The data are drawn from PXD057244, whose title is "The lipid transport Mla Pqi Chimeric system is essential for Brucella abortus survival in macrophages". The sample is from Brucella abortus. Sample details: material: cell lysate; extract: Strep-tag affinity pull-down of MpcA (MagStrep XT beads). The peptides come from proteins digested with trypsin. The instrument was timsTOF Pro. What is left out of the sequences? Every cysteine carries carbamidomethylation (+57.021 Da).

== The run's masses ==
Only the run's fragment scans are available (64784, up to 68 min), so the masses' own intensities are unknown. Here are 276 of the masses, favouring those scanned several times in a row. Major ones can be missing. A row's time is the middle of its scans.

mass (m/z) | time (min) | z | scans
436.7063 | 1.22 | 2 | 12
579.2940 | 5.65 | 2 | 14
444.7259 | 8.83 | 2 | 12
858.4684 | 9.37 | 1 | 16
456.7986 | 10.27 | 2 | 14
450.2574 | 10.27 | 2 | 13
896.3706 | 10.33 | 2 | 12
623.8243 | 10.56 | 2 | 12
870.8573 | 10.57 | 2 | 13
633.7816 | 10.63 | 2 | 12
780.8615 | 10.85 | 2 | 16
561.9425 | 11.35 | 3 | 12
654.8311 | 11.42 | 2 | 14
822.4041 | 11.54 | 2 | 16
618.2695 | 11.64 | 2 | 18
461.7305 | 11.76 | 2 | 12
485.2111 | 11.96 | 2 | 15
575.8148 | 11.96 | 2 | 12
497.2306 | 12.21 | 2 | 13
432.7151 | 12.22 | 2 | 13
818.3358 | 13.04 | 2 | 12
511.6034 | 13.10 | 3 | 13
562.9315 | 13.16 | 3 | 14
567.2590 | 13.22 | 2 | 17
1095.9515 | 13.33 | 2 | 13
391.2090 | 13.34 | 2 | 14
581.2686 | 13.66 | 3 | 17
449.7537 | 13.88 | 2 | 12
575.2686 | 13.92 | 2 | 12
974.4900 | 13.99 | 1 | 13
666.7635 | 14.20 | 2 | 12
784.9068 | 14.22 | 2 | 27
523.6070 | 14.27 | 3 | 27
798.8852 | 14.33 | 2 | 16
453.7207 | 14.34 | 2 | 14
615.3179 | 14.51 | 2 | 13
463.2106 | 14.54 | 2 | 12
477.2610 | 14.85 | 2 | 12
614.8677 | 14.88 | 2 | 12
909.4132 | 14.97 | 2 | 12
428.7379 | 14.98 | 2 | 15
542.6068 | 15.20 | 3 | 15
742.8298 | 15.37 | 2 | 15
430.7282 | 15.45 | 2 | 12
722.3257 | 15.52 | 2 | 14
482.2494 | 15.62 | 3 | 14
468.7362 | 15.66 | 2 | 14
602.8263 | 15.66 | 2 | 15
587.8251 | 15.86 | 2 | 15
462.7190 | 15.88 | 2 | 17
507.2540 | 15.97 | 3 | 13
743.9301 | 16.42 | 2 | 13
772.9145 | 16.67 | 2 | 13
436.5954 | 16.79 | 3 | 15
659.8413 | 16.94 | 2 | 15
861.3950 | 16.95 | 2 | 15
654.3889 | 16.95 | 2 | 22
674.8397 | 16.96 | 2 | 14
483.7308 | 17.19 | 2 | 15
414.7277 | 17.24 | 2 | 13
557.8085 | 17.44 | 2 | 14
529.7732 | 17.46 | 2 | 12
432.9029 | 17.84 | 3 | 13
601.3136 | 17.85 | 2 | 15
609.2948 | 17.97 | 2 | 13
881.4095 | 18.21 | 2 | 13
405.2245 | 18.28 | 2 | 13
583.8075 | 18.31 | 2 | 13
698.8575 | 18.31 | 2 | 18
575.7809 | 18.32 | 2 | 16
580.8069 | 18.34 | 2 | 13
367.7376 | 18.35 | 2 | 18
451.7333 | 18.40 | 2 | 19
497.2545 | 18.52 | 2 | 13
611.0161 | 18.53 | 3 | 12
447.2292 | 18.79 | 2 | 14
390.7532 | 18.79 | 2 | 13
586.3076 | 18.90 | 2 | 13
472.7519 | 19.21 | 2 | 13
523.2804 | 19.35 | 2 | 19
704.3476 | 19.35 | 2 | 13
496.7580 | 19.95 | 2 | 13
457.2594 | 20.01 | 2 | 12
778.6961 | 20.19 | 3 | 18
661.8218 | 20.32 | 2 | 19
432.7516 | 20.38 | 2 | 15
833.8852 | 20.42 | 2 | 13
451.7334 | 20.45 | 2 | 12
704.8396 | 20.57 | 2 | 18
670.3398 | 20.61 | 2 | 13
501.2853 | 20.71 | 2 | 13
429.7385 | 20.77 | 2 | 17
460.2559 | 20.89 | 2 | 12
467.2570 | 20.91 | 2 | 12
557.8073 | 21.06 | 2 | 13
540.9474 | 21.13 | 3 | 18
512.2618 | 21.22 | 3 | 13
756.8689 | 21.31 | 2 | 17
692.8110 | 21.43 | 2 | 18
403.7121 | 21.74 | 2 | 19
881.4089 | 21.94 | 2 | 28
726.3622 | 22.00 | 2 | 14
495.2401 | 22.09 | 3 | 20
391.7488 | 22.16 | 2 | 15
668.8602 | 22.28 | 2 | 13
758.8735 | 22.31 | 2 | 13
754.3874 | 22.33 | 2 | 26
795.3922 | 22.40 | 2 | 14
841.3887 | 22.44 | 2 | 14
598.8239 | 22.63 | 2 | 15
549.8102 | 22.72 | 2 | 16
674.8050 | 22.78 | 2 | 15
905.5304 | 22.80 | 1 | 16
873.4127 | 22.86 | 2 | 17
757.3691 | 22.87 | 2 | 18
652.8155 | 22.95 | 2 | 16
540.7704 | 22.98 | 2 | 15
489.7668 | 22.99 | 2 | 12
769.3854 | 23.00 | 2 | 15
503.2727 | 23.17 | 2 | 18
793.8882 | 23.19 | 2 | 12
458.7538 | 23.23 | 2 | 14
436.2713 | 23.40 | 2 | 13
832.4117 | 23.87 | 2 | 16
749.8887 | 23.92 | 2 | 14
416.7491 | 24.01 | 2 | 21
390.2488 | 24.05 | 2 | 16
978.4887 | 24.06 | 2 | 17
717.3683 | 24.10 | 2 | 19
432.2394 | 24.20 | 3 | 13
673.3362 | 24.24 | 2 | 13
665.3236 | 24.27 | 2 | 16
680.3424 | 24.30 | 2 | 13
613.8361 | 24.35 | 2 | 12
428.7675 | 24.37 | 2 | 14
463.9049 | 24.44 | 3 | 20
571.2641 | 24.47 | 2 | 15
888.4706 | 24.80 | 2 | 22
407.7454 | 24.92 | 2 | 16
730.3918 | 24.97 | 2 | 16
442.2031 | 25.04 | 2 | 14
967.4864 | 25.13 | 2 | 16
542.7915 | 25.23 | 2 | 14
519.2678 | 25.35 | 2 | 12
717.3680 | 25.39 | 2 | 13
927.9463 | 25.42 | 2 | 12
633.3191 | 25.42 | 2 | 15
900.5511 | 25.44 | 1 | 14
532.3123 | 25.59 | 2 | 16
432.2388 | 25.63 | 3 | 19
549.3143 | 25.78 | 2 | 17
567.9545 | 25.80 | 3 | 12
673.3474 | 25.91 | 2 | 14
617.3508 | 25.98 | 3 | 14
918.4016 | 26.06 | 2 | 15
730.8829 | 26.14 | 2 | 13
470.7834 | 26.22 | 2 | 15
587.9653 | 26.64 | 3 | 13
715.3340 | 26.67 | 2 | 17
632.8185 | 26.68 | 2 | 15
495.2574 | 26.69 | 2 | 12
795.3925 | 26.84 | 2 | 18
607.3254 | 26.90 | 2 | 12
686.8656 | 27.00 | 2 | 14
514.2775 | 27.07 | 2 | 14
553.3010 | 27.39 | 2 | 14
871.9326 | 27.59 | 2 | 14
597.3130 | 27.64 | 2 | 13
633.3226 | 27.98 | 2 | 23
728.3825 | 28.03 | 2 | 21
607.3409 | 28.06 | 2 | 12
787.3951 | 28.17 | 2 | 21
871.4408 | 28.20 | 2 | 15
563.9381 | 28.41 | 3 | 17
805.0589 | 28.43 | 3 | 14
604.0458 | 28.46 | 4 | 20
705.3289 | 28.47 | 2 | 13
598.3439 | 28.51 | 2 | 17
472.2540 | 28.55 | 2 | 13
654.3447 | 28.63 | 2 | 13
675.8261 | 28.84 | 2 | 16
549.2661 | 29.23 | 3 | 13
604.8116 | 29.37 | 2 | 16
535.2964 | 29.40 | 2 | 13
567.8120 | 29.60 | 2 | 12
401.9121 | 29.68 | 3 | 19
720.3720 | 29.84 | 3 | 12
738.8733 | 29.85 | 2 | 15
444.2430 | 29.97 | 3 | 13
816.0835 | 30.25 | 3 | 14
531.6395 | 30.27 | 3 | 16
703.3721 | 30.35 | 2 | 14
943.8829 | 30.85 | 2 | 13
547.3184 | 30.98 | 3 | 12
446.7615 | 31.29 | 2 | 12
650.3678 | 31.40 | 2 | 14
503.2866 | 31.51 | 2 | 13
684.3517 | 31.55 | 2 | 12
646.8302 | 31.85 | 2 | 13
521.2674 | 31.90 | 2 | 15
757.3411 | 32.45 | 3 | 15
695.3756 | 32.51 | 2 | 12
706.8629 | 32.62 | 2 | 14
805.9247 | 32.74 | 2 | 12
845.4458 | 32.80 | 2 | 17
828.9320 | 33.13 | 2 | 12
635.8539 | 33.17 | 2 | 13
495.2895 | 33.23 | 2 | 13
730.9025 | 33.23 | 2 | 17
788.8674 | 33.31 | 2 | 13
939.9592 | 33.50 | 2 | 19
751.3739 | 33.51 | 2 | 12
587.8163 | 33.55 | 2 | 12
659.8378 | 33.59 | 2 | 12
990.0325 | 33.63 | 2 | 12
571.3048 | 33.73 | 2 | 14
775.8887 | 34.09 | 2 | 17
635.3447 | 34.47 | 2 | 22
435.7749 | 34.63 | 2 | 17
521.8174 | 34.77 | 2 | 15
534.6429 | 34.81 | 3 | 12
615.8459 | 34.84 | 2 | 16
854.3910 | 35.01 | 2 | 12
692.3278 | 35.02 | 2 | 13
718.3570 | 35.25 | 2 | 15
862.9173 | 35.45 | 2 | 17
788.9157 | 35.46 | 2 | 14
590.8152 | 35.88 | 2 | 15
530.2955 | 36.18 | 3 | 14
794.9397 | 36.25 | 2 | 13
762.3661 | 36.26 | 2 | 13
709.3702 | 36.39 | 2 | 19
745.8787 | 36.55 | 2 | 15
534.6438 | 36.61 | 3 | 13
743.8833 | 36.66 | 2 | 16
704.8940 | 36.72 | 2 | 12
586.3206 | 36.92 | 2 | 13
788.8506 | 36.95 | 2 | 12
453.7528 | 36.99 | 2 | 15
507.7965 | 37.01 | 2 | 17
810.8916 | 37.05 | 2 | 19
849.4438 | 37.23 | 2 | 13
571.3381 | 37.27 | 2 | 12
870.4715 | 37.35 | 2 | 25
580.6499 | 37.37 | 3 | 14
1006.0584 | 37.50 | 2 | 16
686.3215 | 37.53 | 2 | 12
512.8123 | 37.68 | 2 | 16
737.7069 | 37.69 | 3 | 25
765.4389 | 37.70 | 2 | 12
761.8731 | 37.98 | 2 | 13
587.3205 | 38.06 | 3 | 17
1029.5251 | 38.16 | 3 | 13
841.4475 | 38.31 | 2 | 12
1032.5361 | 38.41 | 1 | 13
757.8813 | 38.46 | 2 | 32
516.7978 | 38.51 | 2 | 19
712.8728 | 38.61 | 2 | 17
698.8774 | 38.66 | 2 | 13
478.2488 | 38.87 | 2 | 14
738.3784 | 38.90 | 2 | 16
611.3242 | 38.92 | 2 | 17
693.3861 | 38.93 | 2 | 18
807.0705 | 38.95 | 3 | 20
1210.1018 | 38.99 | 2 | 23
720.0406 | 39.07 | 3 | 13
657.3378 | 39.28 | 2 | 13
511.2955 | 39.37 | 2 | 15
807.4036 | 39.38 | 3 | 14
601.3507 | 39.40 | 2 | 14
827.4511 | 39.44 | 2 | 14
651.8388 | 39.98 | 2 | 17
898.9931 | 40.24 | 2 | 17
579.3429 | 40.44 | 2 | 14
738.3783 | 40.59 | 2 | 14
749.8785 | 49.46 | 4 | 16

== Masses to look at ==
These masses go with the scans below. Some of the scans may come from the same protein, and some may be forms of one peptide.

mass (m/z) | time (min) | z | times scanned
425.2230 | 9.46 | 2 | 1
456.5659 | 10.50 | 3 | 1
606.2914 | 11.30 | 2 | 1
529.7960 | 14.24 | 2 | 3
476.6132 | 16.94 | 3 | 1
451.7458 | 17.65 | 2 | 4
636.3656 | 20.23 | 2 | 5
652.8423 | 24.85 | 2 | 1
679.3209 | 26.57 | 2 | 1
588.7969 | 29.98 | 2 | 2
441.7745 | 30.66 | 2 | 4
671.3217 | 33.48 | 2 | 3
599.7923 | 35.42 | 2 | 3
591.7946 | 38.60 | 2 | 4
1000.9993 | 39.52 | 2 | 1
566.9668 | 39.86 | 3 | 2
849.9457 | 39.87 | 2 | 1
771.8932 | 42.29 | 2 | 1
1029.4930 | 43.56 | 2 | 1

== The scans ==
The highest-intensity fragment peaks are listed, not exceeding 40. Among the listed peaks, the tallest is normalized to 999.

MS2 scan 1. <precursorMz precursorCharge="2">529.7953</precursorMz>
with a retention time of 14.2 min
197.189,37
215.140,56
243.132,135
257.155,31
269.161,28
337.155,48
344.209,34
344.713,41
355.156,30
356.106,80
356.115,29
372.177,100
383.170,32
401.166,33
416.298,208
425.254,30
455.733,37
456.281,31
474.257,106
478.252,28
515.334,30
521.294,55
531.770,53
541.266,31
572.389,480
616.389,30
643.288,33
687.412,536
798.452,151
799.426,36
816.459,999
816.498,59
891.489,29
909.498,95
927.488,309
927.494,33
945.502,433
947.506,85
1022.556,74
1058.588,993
Peaks accounted for: a2 at 215.140 | b2 at 243.132 | y6²⁺ at 344.209 | b3 at 372.177 | int(EDGV) at 401.166 | y3 at 416.298 | y5 at 572.389 | b6 at 643.288 | y6 at 687.412 | y7-H2O at 798.452 | y7-NH3 at 799.426 | y7 at 816.459 | y8-H2O at 927.488 | y8 at 945.502 | precursor at 1058.588
Best match: LEEDGVIKR - 99%
Source protein: Transcriptional regulator, AsnC family (BruAb1_0880, Q57DN8)

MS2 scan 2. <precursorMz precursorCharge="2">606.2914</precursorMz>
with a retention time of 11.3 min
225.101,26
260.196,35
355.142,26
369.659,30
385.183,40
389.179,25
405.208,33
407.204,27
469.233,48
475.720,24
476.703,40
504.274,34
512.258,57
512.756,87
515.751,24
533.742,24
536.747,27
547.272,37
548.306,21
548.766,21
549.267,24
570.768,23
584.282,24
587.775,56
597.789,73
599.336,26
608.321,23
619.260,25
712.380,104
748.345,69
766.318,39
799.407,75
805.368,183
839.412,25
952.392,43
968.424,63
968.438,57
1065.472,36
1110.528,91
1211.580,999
Peaks accounted for: y2 at 260.196 | b8²⁺ at 476.703 | y8²⁺ at 512.258 | precursor-NH3²⁺ at 597.789 | b6-H2O at 619.260 | y5 at 712.380 | b7 at 766.318 | y6 at 799.407 | b8 at 952.392 | b9 at 1065.472 | y9 at 1110.528 | precursor at 1211.580
Best match: TSSHSHEWLK - 99%
Source protein: Transcriptional regulator, AsnC family (BruAb1_0880, Q57DN8)
Looks chimeric with: DKYGDEVETR (2+), giving y3 at 405.208 | y4 at 504.274 | y6 at 748.345 | y7 at 805.368 | y8 at 968.438

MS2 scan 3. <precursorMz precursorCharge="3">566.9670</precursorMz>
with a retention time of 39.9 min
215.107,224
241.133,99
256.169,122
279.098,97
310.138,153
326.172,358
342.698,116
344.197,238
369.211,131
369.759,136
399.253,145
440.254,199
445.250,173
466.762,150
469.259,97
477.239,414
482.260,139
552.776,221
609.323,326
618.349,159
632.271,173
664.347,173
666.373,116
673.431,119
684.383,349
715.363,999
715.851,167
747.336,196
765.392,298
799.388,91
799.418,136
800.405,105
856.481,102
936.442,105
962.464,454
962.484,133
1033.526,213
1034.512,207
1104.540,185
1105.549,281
Peaks accounted for: int(YD) at 279.098 | int(PDI) at 326.172 | y5²⁺ at 342.698 | y12³⁺ at 477.239 | b5 at 482.260 | y9²⁺ at 552.776 | y10²⁺ at 609.323 | b7 at 666.373 | y5 at 684.383 | y12²⁺ at 715.363 | y6 at 799.418 | y14²⁺ at 800.405 | y7 at 962.464 | y8 at 1033.526 | y9 at 1104.540
Best match: VAVPDIAAYDAFYKR - 99%
Source protein: Transcriptional regulator, AsnC family (BruAb1_0880, Q57DN8)

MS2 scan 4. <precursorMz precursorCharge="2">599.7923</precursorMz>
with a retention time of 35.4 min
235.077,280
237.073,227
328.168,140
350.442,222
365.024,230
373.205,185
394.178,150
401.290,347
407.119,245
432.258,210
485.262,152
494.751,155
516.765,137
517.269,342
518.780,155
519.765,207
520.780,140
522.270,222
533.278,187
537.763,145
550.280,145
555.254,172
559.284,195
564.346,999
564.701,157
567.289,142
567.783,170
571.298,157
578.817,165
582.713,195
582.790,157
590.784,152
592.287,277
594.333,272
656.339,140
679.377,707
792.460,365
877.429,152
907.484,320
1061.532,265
Peaks accounted for: b2 at 235.077 | y3 at 401.290 | b4 at 407.119 | y9-H2O²⁺ at 517.269 | y4 at 564.346 | precursor-H2O²⁺ at 590.784 | y5 at 679.377 | y6 at 792.460 | y7 at 907.484
Best match: M[Oxidation]SGDIDYLLR - 99%
Source protein: Transcriptional regulator, AsnC family (BruAb1_0880, Q57DN8)

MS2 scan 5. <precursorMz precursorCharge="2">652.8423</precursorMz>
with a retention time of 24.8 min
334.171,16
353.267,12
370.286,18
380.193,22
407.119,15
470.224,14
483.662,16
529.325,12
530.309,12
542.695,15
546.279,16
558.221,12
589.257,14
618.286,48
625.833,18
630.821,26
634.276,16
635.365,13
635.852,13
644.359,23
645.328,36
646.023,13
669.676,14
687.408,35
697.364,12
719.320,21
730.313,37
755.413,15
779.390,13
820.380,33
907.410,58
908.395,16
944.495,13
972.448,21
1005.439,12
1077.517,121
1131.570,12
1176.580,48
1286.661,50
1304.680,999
Peaks accounted for: y4 at 618.286 | b7 at 687.408 | y5 at 719.320 | y6 at 820.380 | y7 at 907.410 | b9 at 944.495 | y9 at 1077.517 | y10 at 1176.580 | precursor at 1304.680
Best match: KVGLSTTPCWR - 99%
Source protein: Transcriptional regulator, AsnC family (BruAb1_0880, Q57DN8)

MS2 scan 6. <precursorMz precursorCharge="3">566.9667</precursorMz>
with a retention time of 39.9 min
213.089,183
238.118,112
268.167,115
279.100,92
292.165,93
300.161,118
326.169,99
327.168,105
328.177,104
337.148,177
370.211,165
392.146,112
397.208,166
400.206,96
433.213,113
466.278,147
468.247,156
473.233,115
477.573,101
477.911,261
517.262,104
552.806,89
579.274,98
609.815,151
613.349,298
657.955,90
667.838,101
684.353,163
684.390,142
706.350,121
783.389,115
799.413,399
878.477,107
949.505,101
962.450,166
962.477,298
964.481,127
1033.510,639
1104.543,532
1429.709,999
The same precursor as scan 3 and at about the same time. The peaks in common include scan 3's y5, y6, y7, y8 and y9.
Peaks accounted for: int(PD) at 213.089 | int(AVP) at 268.167 | int(YD) at 279.100 | int(YK) at 292.165 | int(PDIA) at 397.208 | y6²⁺ at 400.206 | y3 at 466.278 | int(PDIAA) at 468.247 | y7-NH3²⁺ at 473.233 | y8²⁺ at 517.262 | y4 at 613.349 | y5 at 684.390 | y12-H2O²⁺ at 706.350 | y6 at 799.413 | y7 at 962.477 | y8 at 1033.510 | y9 at 1104.543 | y12 at 1429.709
Best match: VAVPDIAAYDAFYKR - 99%
Source protein: Transcriptional regulator, AsnC family (BruAb1_0880, Q57DN8)

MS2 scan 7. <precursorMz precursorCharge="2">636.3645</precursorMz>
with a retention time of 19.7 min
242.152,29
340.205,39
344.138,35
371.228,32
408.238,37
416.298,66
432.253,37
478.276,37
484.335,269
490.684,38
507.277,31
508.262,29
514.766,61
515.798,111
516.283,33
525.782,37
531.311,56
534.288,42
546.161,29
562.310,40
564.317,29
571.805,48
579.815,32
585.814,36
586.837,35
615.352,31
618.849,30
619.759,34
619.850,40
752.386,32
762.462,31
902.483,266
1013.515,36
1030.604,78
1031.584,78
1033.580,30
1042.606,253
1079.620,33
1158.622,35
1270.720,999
Peaks accounted for: b2 at 242.152 | y9-NH3²⁺ at 507.277 | y9²⁺ at 515.798 | y5 at 531.311 | y10²⁺ at 579.815 | y8 at 902.483 | y10 at 1158.622
Best match: IQKLEEDGVIK - 90%
Source protein: Transcriptional regulator, AsnC family (BruAb1_0880, Q57DN8)

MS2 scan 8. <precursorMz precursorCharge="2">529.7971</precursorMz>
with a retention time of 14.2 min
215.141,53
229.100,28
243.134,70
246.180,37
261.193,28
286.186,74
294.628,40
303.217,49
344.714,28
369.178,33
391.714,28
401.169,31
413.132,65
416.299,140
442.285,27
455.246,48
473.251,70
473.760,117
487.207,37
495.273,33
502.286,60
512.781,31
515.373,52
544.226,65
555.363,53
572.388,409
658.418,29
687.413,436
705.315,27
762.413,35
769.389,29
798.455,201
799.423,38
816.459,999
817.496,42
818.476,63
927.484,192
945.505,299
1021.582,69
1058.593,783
The same precursor as scan 1 and at about the same time. Recurring here: scan 1's b2, y3, y5, y6, y7 and y8.
Peaks accounted for: a2 at 215.141 | b2 at 243.134 | y2-NH3 at 286.186 | y2 at 303.217 | int(EDGV) at 401.169 | y3 at 416.299 | y8²⁺ at 473.251 | b4 at 487.207 | y4 at 515.373 | b5 at 544.226 | y5-NH3 at 555.363 | y5 at 572.388 | y6 at 687.413 | y7-H2O at 798.455 | y7-NH3 at 799.423 | y7 at 816.459 | y8-H2O at 927.484 | y8 at 945.505 | precursor at 1058.593
Best match: LEEDGVIKR - 99%
Source protein: Transcriptional regulator, AsnC family (BruAb1_0880, Q57DN8)

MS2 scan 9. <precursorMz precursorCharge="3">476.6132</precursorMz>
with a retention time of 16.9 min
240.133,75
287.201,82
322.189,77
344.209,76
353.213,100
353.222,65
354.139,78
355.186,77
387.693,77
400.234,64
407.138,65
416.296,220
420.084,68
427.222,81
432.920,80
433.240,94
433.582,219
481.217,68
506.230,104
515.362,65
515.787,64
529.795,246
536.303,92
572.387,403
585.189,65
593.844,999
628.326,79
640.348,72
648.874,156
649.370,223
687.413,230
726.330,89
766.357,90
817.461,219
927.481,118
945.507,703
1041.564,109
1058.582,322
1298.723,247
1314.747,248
Relative to scan 7, this peptide measures about 156.10 Da heavier. Moved by the same mass, divided by the ion's charge: that scan's y5 to 687.413 (y6 here), y8 to 1058.582 (y9 here), y9²⁺ to 593.844 (y10²⁺ here), y10 to 1314.747 (y11 here).
Peaks accounted for: y6²⁺ at 344.209 | b3-NH3 at 353.222 | y3 at 416.296 | y4 at 515.362 | y9²⁺ at 529.795 | y5 at 572.387 | y10²⁺ at 593.844 | y11-H2O²⁺ at 648.874 | y11-NH3²⁺ at 649.370 | y6 at 687.413 | y8-H2O at 927.481 | y8 at 945.507 | y9-NH3 at 1041.564 | y9 at 1058.582 | y11 at 1314.747
Best match: IQKLEEDGVIKR - 99%
Source protein: Transcriptional regulator, AsnC family (BruAb1_0880, Q57DN8)

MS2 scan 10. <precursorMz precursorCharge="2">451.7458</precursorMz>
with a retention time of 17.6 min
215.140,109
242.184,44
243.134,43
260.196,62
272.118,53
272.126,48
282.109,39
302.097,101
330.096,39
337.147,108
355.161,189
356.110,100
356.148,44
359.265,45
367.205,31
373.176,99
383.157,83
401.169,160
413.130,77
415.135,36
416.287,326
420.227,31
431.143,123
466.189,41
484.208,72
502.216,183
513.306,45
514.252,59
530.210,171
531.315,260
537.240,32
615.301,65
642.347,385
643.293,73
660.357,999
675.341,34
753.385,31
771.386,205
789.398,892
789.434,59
Relative to scan 1, this peptide measures about 156.10 Da lighter. The peaks in common include scan 1's b2 and b6. Moved by the same mass: scan 1's y3 to 260.196 (y2 here), y5 to 416.287 (y4 here), y6 to 531.315 (y5 here), y7 to 660.357 (y6 here), y8 to 789.398 (y7 here).
Peaks accounted for: a2 at 215.140 | y2-H2O at 242.184 | b2 at 243.134 | y2 at 260.196 | int(DGV) at 272.126 | int(EDG) at 302.097 | y3 at 359.265 | int(EDGV) at 401.169 | y4 at 416.287 | int(EEDG) at 431.143 | y5-H2O at 513.306 | y5 at 531.315 | a6 at 615.301 | y6-H2O at 642.347 | b6 at 643.293 | y6 at 660.357 | y7-H2O at 771.386 | y7 at 789.398
Best match: LEEDGVIK - 99%
Source protein: Transcriptional regulator, AsnC family (BruAb1_0880, Q57DN8)

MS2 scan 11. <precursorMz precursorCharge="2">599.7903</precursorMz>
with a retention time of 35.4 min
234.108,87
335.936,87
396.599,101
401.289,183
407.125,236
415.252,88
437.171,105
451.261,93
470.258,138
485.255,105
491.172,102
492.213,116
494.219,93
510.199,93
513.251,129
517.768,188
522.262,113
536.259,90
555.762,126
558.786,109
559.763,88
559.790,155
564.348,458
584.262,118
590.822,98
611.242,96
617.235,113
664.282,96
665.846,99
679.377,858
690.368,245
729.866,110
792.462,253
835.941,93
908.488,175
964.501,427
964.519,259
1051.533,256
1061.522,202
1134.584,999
Same precursor as scan 4 and at about the same time. Recurring here: that scan's b4, y3, y4, y5 and y6.
Peaks accounted for: y3 at 401.289 | b4 at 407.125 | y9-NH3²⁺ at 517.768 | y4 at 564.348 | b6-H2O at 617.235 | y5 at 679.377 | y6 at 792.462 | y8 at 964.501 | y9 at 1051.533
Best match: M[Oxidation]SGDIDYLLR - 99%
Source protein: Transcriptional regulator, AsnC family (BruAb1_0880, Q57DN8)

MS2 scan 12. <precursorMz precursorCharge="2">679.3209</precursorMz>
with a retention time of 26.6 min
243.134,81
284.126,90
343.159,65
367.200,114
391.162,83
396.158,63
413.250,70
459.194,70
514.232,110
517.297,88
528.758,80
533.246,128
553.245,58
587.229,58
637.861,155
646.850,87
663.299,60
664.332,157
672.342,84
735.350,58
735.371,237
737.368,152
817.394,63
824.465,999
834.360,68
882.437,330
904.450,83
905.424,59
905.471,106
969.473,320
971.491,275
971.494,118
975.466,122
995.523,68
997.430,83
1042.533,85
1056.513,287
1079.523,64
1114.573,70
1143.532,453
Peaks accounted for: b3-H2O at 284.126 | y4 at 517.297 | y9²⁺ at 528.758 | y5 at 664.332 | y6 at 735.371 | y7 at 882.437 | y8-CH4SO at 905.471 | y8 at 969.473 | y9 at 1056.513 | y10 at 1143.532
Best match: DVSSSFAM[Oxidation]EQIK - 99%
Source protein: Transcriptional regulator, AsnC family (BruAb1_0880, Q57DN8)

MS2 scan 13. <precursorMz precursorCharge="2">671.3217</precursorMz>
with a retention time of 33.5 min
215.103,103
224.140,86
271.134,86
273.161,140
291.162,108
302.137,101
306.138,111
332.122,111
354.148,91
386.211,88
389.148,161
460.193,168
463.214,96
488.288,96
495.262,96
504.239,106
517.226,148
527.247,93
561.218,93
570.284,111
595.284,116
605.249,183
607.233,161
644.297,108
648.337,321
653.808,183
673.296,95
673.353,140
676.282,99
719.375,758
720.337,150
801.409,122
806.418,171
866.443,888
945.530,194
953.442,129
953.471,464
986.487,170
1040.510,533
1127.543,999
Relative to scan 12, the neutral mass is about 16.00 Da lighter. Moved by the same mass: scan 12's y5 to 648.337, y6 to 719.375, y7 to 866.443, y8 to 953.471, y9 to 1040.510.
Peaks accounted for: b2 at 215.103 | b3 at 302.137 | int(MEQ) at 389.148 | b6-H2O at 605.249 | y5 at 648.337 | y6 at 719.375 | y7 at 866.443 | y8 at 953.471 | y9 at 1040.510 | y10 at 1127.543
Best match: DVSSSFAMEQIK - 99%
Source protein: Transcriptional regulator, AsnC family (BruAb1_0880, Q57DN8)

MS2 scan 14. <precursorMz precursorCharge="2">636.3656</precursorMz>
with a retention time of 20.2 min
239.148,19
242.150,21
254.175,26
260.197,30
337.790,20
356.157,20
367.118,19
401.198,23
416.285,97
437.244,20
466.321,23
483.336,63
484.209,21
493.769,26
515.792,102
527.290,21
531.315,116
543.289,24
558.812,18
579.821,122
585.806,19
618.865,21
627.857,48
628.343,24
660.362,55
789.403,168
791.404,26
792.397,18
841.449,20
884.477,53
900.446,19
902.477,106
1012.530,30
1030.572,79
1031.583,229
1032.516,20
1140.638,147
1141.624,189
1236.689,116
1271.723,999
Same precursor as scan 7. Recurring here: that scan's b2, y5, y8, y9²⁺ and y10²⁺.
Peaks accounted for: b2 at 242.150 | y2 at 260.197 | y4 at 416.285 | b4 at 483.336 | y9²⁺ at 515.792 | y5 at 531.315 | y10²⁺ at 579.821 | precursor-NH3²⁺ at 627.857 | y6 at 660.362 | y7 at 789.403 | y8-H2O at 884.477 | y8 at 902.477 | b9 at 1012.530 | y9 at 1030.572 | y10-H2O at 1140.638 | y10-NH3 at 1141.624 | precursor at 1271.723
Best match: IQKLEEDGVIK - 99%
Source protein: Transcriptional regulator, AsnC family (BruAb1_0880, Q57DN8)

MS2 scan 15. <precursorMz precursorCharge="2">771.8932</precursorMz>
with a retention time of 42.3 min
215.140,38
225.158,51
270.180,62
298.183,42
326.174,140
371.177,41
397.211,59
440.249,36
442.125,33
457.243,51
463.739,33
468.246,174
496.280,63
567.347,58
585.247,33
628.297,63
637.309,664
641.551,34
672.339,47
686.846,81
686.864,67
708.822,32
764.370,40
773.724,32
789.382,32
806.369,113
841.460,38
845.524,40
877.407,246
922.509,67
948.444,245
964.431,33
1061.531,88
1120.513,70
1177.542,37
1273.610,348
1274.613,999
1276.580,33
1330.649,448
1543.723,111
Relative to scan 6, the neutral mass is about 156.11 Da lighter. Moved by the same mass: scan 6's y4 to 457.243 (y3 here), y7 to 806.369 (y6 here), y8 to 877.407 (y7 here), y9 to 948.444 (y8 here), y12 to 1273.610 (y11 here).
Peaks accounted for: b3 at 270.180 | y3 at 457.243 | int(PDIAA) at 468.246 | y11-H2O²⁺ at 628.297 | y11²⁺ at 637.309 | y12²⁺ at 686.846 | y6 at 806.369 | y7 at 877.407 | y8 at 948.444 | y9 at 1061.531 | y11 at 1273.610
Best match: VAVPDIAAYDAFYK - 99%
Source protein: Transcriptional regulator, AsnC family (BruAb1_0880, Q57DN8)

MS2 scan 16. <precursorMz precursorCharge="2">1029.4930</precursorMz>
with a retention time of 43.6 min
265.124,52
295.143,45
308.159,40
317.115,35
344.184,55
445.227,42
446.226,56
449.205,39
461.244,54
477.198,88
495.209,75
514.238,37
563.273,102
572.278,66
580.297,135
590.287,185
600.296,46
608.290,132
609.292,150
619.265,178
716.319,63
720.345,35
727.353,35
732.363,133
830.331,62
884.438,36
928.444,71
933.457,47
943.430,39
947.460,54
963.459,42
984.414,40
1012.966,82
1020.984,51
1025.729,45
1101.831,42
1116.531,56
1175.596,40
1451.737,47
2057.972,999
Peaks accounted for: int(TEL) at 344.184 | int(TTEL) at 445.227 | b4-H2O at 477.198 | b4 at 495.209 | y9²⁺ at 563.273 | a5 at 580.297 | b5-H2O at 590.287 | b5 at 608.290 | y5 at 619.265 | y6 at 732.363 | b8 at 933.457 | b16²⁺ at 963.459 | precursor-NH3²⁺ at 1020.984 | precursor at 2057.972
Best match: YTTELPLDYMVLDKENN - 90%
Source protein: Transcriptional regulator, AsnC family (BruAb1_0880, Q57DN8)

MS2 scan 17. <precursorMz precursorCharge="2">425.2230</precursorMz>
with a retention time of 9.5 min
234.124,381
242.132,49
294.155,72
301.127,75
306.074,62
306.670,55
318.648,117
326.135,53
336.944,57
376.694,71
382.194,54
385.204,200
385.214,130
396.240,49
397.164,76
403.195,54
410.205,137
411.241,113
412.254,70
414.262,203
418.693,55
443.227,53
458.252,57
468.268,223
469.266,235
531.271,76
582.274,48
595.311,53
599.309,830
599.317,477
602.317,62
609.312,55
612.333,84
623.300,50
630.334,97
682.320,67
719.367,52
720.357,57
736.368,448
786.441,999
Peaks accounted for: -
Best match: unidentified

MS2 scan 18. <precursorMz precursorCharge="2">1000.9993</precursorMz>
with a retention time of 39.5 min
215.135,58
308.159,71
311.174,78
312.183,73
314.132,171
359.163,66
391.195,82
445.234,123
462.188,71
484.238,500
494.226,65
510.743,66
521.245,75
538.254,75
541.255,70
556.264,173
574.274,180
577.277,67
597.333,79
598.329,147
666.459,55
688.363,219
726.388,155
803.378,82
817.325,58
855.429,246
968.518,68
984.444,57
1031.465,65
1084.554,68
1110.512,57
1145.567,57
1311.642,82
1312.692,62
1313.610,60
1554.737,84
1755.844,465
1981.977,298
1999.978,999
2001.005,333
Peaks accounted for: -
Best match: unknown

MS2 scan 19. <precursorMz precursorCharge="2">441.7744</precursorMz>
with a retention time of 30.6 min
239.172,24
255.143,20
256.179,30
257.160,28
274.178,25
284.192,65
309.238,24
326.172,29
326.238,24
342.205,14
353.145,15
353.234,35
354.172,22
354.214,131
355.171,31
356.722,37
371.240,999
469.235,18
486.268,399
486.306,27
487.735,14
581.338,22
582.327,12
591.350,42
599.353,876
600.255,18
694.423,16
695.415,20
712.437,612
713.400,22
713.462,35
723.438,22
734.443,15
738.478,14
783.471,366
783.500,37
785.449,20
Peaks accounted for: y2-H2O at 256.179 | y2-NH3 at 257.160 | int(LDP) at 326.172 | int(ILD) at 342.205 | y3-NH3 at 354.214 | y6²⁺ at 356.722 | y3 at 371.240 | y4-NH3 at 469.235 | y4 at 486.268 | y5-H2O at 581.338 | y5-NH3 at 582.327 | b6-H2O at 591.350 | y5 at 599.353 | y6-H2O at 694.423 | y6-NH3 at 695.415 | y6 at 712.437 | y7 at 783.471
Best match: VAILDPVR - 99%
Source protein: Transcriptional regulator, AsnC family (BruAb1_0880, Q57DN8)

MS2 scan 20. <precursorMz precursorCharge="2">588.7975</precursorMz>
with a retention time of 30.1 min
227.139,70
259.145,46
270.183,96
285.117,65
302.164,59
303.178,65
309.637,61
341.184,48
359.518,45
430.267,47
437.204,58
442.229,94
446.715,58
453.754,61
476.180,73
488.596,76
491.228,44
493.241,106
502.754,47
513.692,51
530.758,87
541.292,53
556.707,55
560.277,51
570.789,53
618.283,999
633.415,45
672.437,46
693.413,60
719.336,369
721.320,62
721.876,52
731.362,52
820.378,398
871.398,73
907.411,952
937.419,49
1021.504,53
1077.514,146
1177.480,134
Relative to scan 5, this peptide measures about 128.09 Da lighter. Recurring here: that scan's y4, y5, y6, y7 and y9.
Peaks accounted for: b3 at 270.183 | b6-H2O at 541.292 | y4 at 618.283 | y5 at 719.336 | y6 at 820.378 | y7 at 907.411 | y9 at 1077.514
Best match: VGLSTTPCWR - 99%
Source protein: Transcriptional regulator, AsnC family (BruAb1_0880, Q57DN8)

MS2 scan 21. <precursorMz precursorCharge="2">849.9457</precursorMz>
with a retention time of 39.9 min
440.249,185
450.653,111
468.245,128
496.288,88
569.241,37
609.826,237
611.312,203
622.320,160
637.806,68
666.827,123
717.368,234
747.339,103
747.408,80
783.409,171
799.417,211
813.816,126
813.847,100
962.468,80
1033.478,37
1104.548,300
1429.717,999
Same neutral mass as scan 6, in a different charge state and at about the same time. Shared peaks include scan 6's y6, y7, y9 and y12.
Peaks accounted for: int(PDIAA) at 468.245 | y11²⁺ at 666.827 | y6 at 799.417 | y7 at 962.468 | y9 at 1104.548 | y12 at 1429.717
Best match: VAVPDIAAYDAFYKR - 90%
Source protein: Transcriptional regulator, AsnC family (BruAb1_0880, Q57DN8)

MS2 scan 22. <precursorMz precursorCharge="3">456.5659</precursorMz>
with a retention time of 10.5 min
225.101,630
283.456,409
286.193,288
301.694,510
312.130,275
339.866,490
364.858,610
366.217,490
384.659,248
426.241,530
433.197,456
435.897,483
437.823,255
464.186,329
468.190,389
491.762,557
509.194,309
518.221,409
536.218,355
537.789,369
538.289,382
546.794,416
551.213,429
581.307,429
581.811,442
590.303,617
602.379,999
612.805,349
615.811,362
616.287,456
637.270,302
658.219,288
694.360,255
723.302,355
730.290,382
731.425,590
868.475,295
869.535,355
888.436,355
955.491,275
Peaks accounted for: y2-NH3 at 286.193 | y4²⁺ at 301.694 | int(SSH) at 312.130 | y5²⁺ at 366.217 | y8-H2O²⁺ at 537.789 | y8-H2O²⁺+i at 538.289 | y8²⁺ at 546.794 | y9-H2O²⁺ at 581.307 | y9-H2O²⁺+i at 581.811 | y9²⁺ at 590.303 | y4 at 602.379 | b6 at 637.270 | y5 at 731.425 | y6 at 868.475
Best match: TSSHSHEWLKR - 99%
Source protein: Transcriptional regulator, AsnC family (BruAb1_0880, Q57DN8)

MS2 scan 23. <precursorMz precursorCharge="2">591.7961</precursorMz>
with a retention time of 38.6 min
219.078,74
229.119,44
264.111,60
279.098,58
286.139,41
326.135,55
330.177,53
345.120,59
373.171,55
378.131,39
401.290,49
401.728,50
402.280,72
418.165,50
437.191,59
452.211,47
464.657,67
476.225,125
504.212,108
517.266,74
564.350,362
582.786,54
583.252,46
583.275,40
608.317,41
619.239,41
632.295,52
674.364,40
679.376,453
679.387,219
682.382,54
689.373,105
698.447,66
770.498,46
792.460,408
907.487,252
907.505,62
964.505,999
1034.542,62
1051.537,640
Compared with scan 11, the neutral mass is about 15.99 Da lighter. The peaks in common include that scan's y3, y4, y5, y6, y8 and y9.
Peaks accounted for: b2 at 219.078 | int(DI) at 229.119 | int(DY) at 279.098 | int(GDI) at 286.139 | int(SGDI) at 373.171 | y3 at 401.290 | b5 at 504.212 | y9-H2O²⁺ at 517.266 | y4 at 564.350 | precursor-H2O²⁺ at 582.786 | precursor-NH3²⁺ at 583.275 | b6 at 619.239 | y5 at 679.376 | y6 at 792.460 | y7 at 907.487 | y8 at 964.505 | y9 at 1051.537
Best match: MSGDIDYLLR - 99%
Source protein: Transcriptional regulator, AsnC family (BruAb1_0880, Q57DN8)

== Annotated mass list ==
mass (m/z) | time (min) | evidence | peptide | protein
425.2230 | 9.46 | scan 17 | unassigned | -
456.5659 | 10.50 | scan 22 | TSSHSHEWLKR | Transcriptional regulator, AsnC family (Q57DN8)
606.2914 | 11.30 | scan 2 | TSSHSHEWLK | Transcriptional regulator, AsnC family (Q57DN8)
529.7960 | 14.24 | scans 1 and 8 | LEEDGVIKR | Transcriptional regulator, AsnC family (Q57DN8)
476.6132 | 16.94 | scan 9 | IQKLEEDGVIKR | Transcriptional regulator, AsnC family (Q57DN8)
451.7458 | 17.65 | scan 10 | LEEDGVIK | Transcriptional regulator, AsnC family (Q57DN8)
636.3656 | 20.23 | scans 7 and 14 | IQKLEEDGVIK | Transcriptional regulator, AsnC family (Q57DN8)
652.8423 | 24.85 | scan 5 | KVGLSTTPCWR | Transcriptional regulator, AsnC family (Q57DN8)
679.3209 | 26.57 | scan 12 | DVSSSFAM[Oxidation]EQIK | Transcriptional regulator, AsnC family (Q57DN8)
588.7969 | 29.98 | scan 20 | VGLSTTPCWR | Transcriptional regulator, AsnC family (Q57DN8)
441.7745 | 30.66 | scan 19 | VAILDPVR | Transcriptional regulator, AsnC family (Q57DN8)
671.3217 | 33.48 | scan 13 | DVSSSFAMEQIK | Transcriptional regulator, AsnC family (Q57DN8)
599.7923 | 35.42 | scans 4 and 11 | M[Oxidation]SGDIDYLLR | Transcriptional regulator, AsnC family (Q57DN8)
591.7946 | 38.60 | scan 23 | MSGDIDYLLR | Transcriptional regulator, AsnC family (Q57DN8)
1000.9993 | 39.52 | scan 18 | unassigned | -
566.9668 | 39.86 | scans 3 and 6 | VAVPDIAAYDAFYKR | Transcriptional regulator, AsnC family (Q57DN8)
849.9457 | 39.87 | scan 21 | VAVPDIAAYDAFYKR | Transcriptional regulator, AsnC family (Q57DN8)
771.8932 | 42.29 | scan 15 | VAVPDIAAYDAFYK | Transcriptional regulator, AsnC family (Q57DN8)
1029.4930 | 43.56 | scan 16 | YTTELPLDYMVLDKENN | Transcriptional regulator, AsnC family (Q57DN8)

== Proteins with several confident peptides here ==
- Scans 1, 2, 3, 4, 5, 6, 7, 8, 9, 10, 11, 12, 13, 14, 15, 16, 19, 20, 21, 22 and 23: 14 peptides of Transcriptional regulator, AsnC family (BruAb1_0880, Q57DN8). These scans cover residues 26-36, 38-49, 51-58, 71-81, 98-122 and 131-159 of its 159 residues.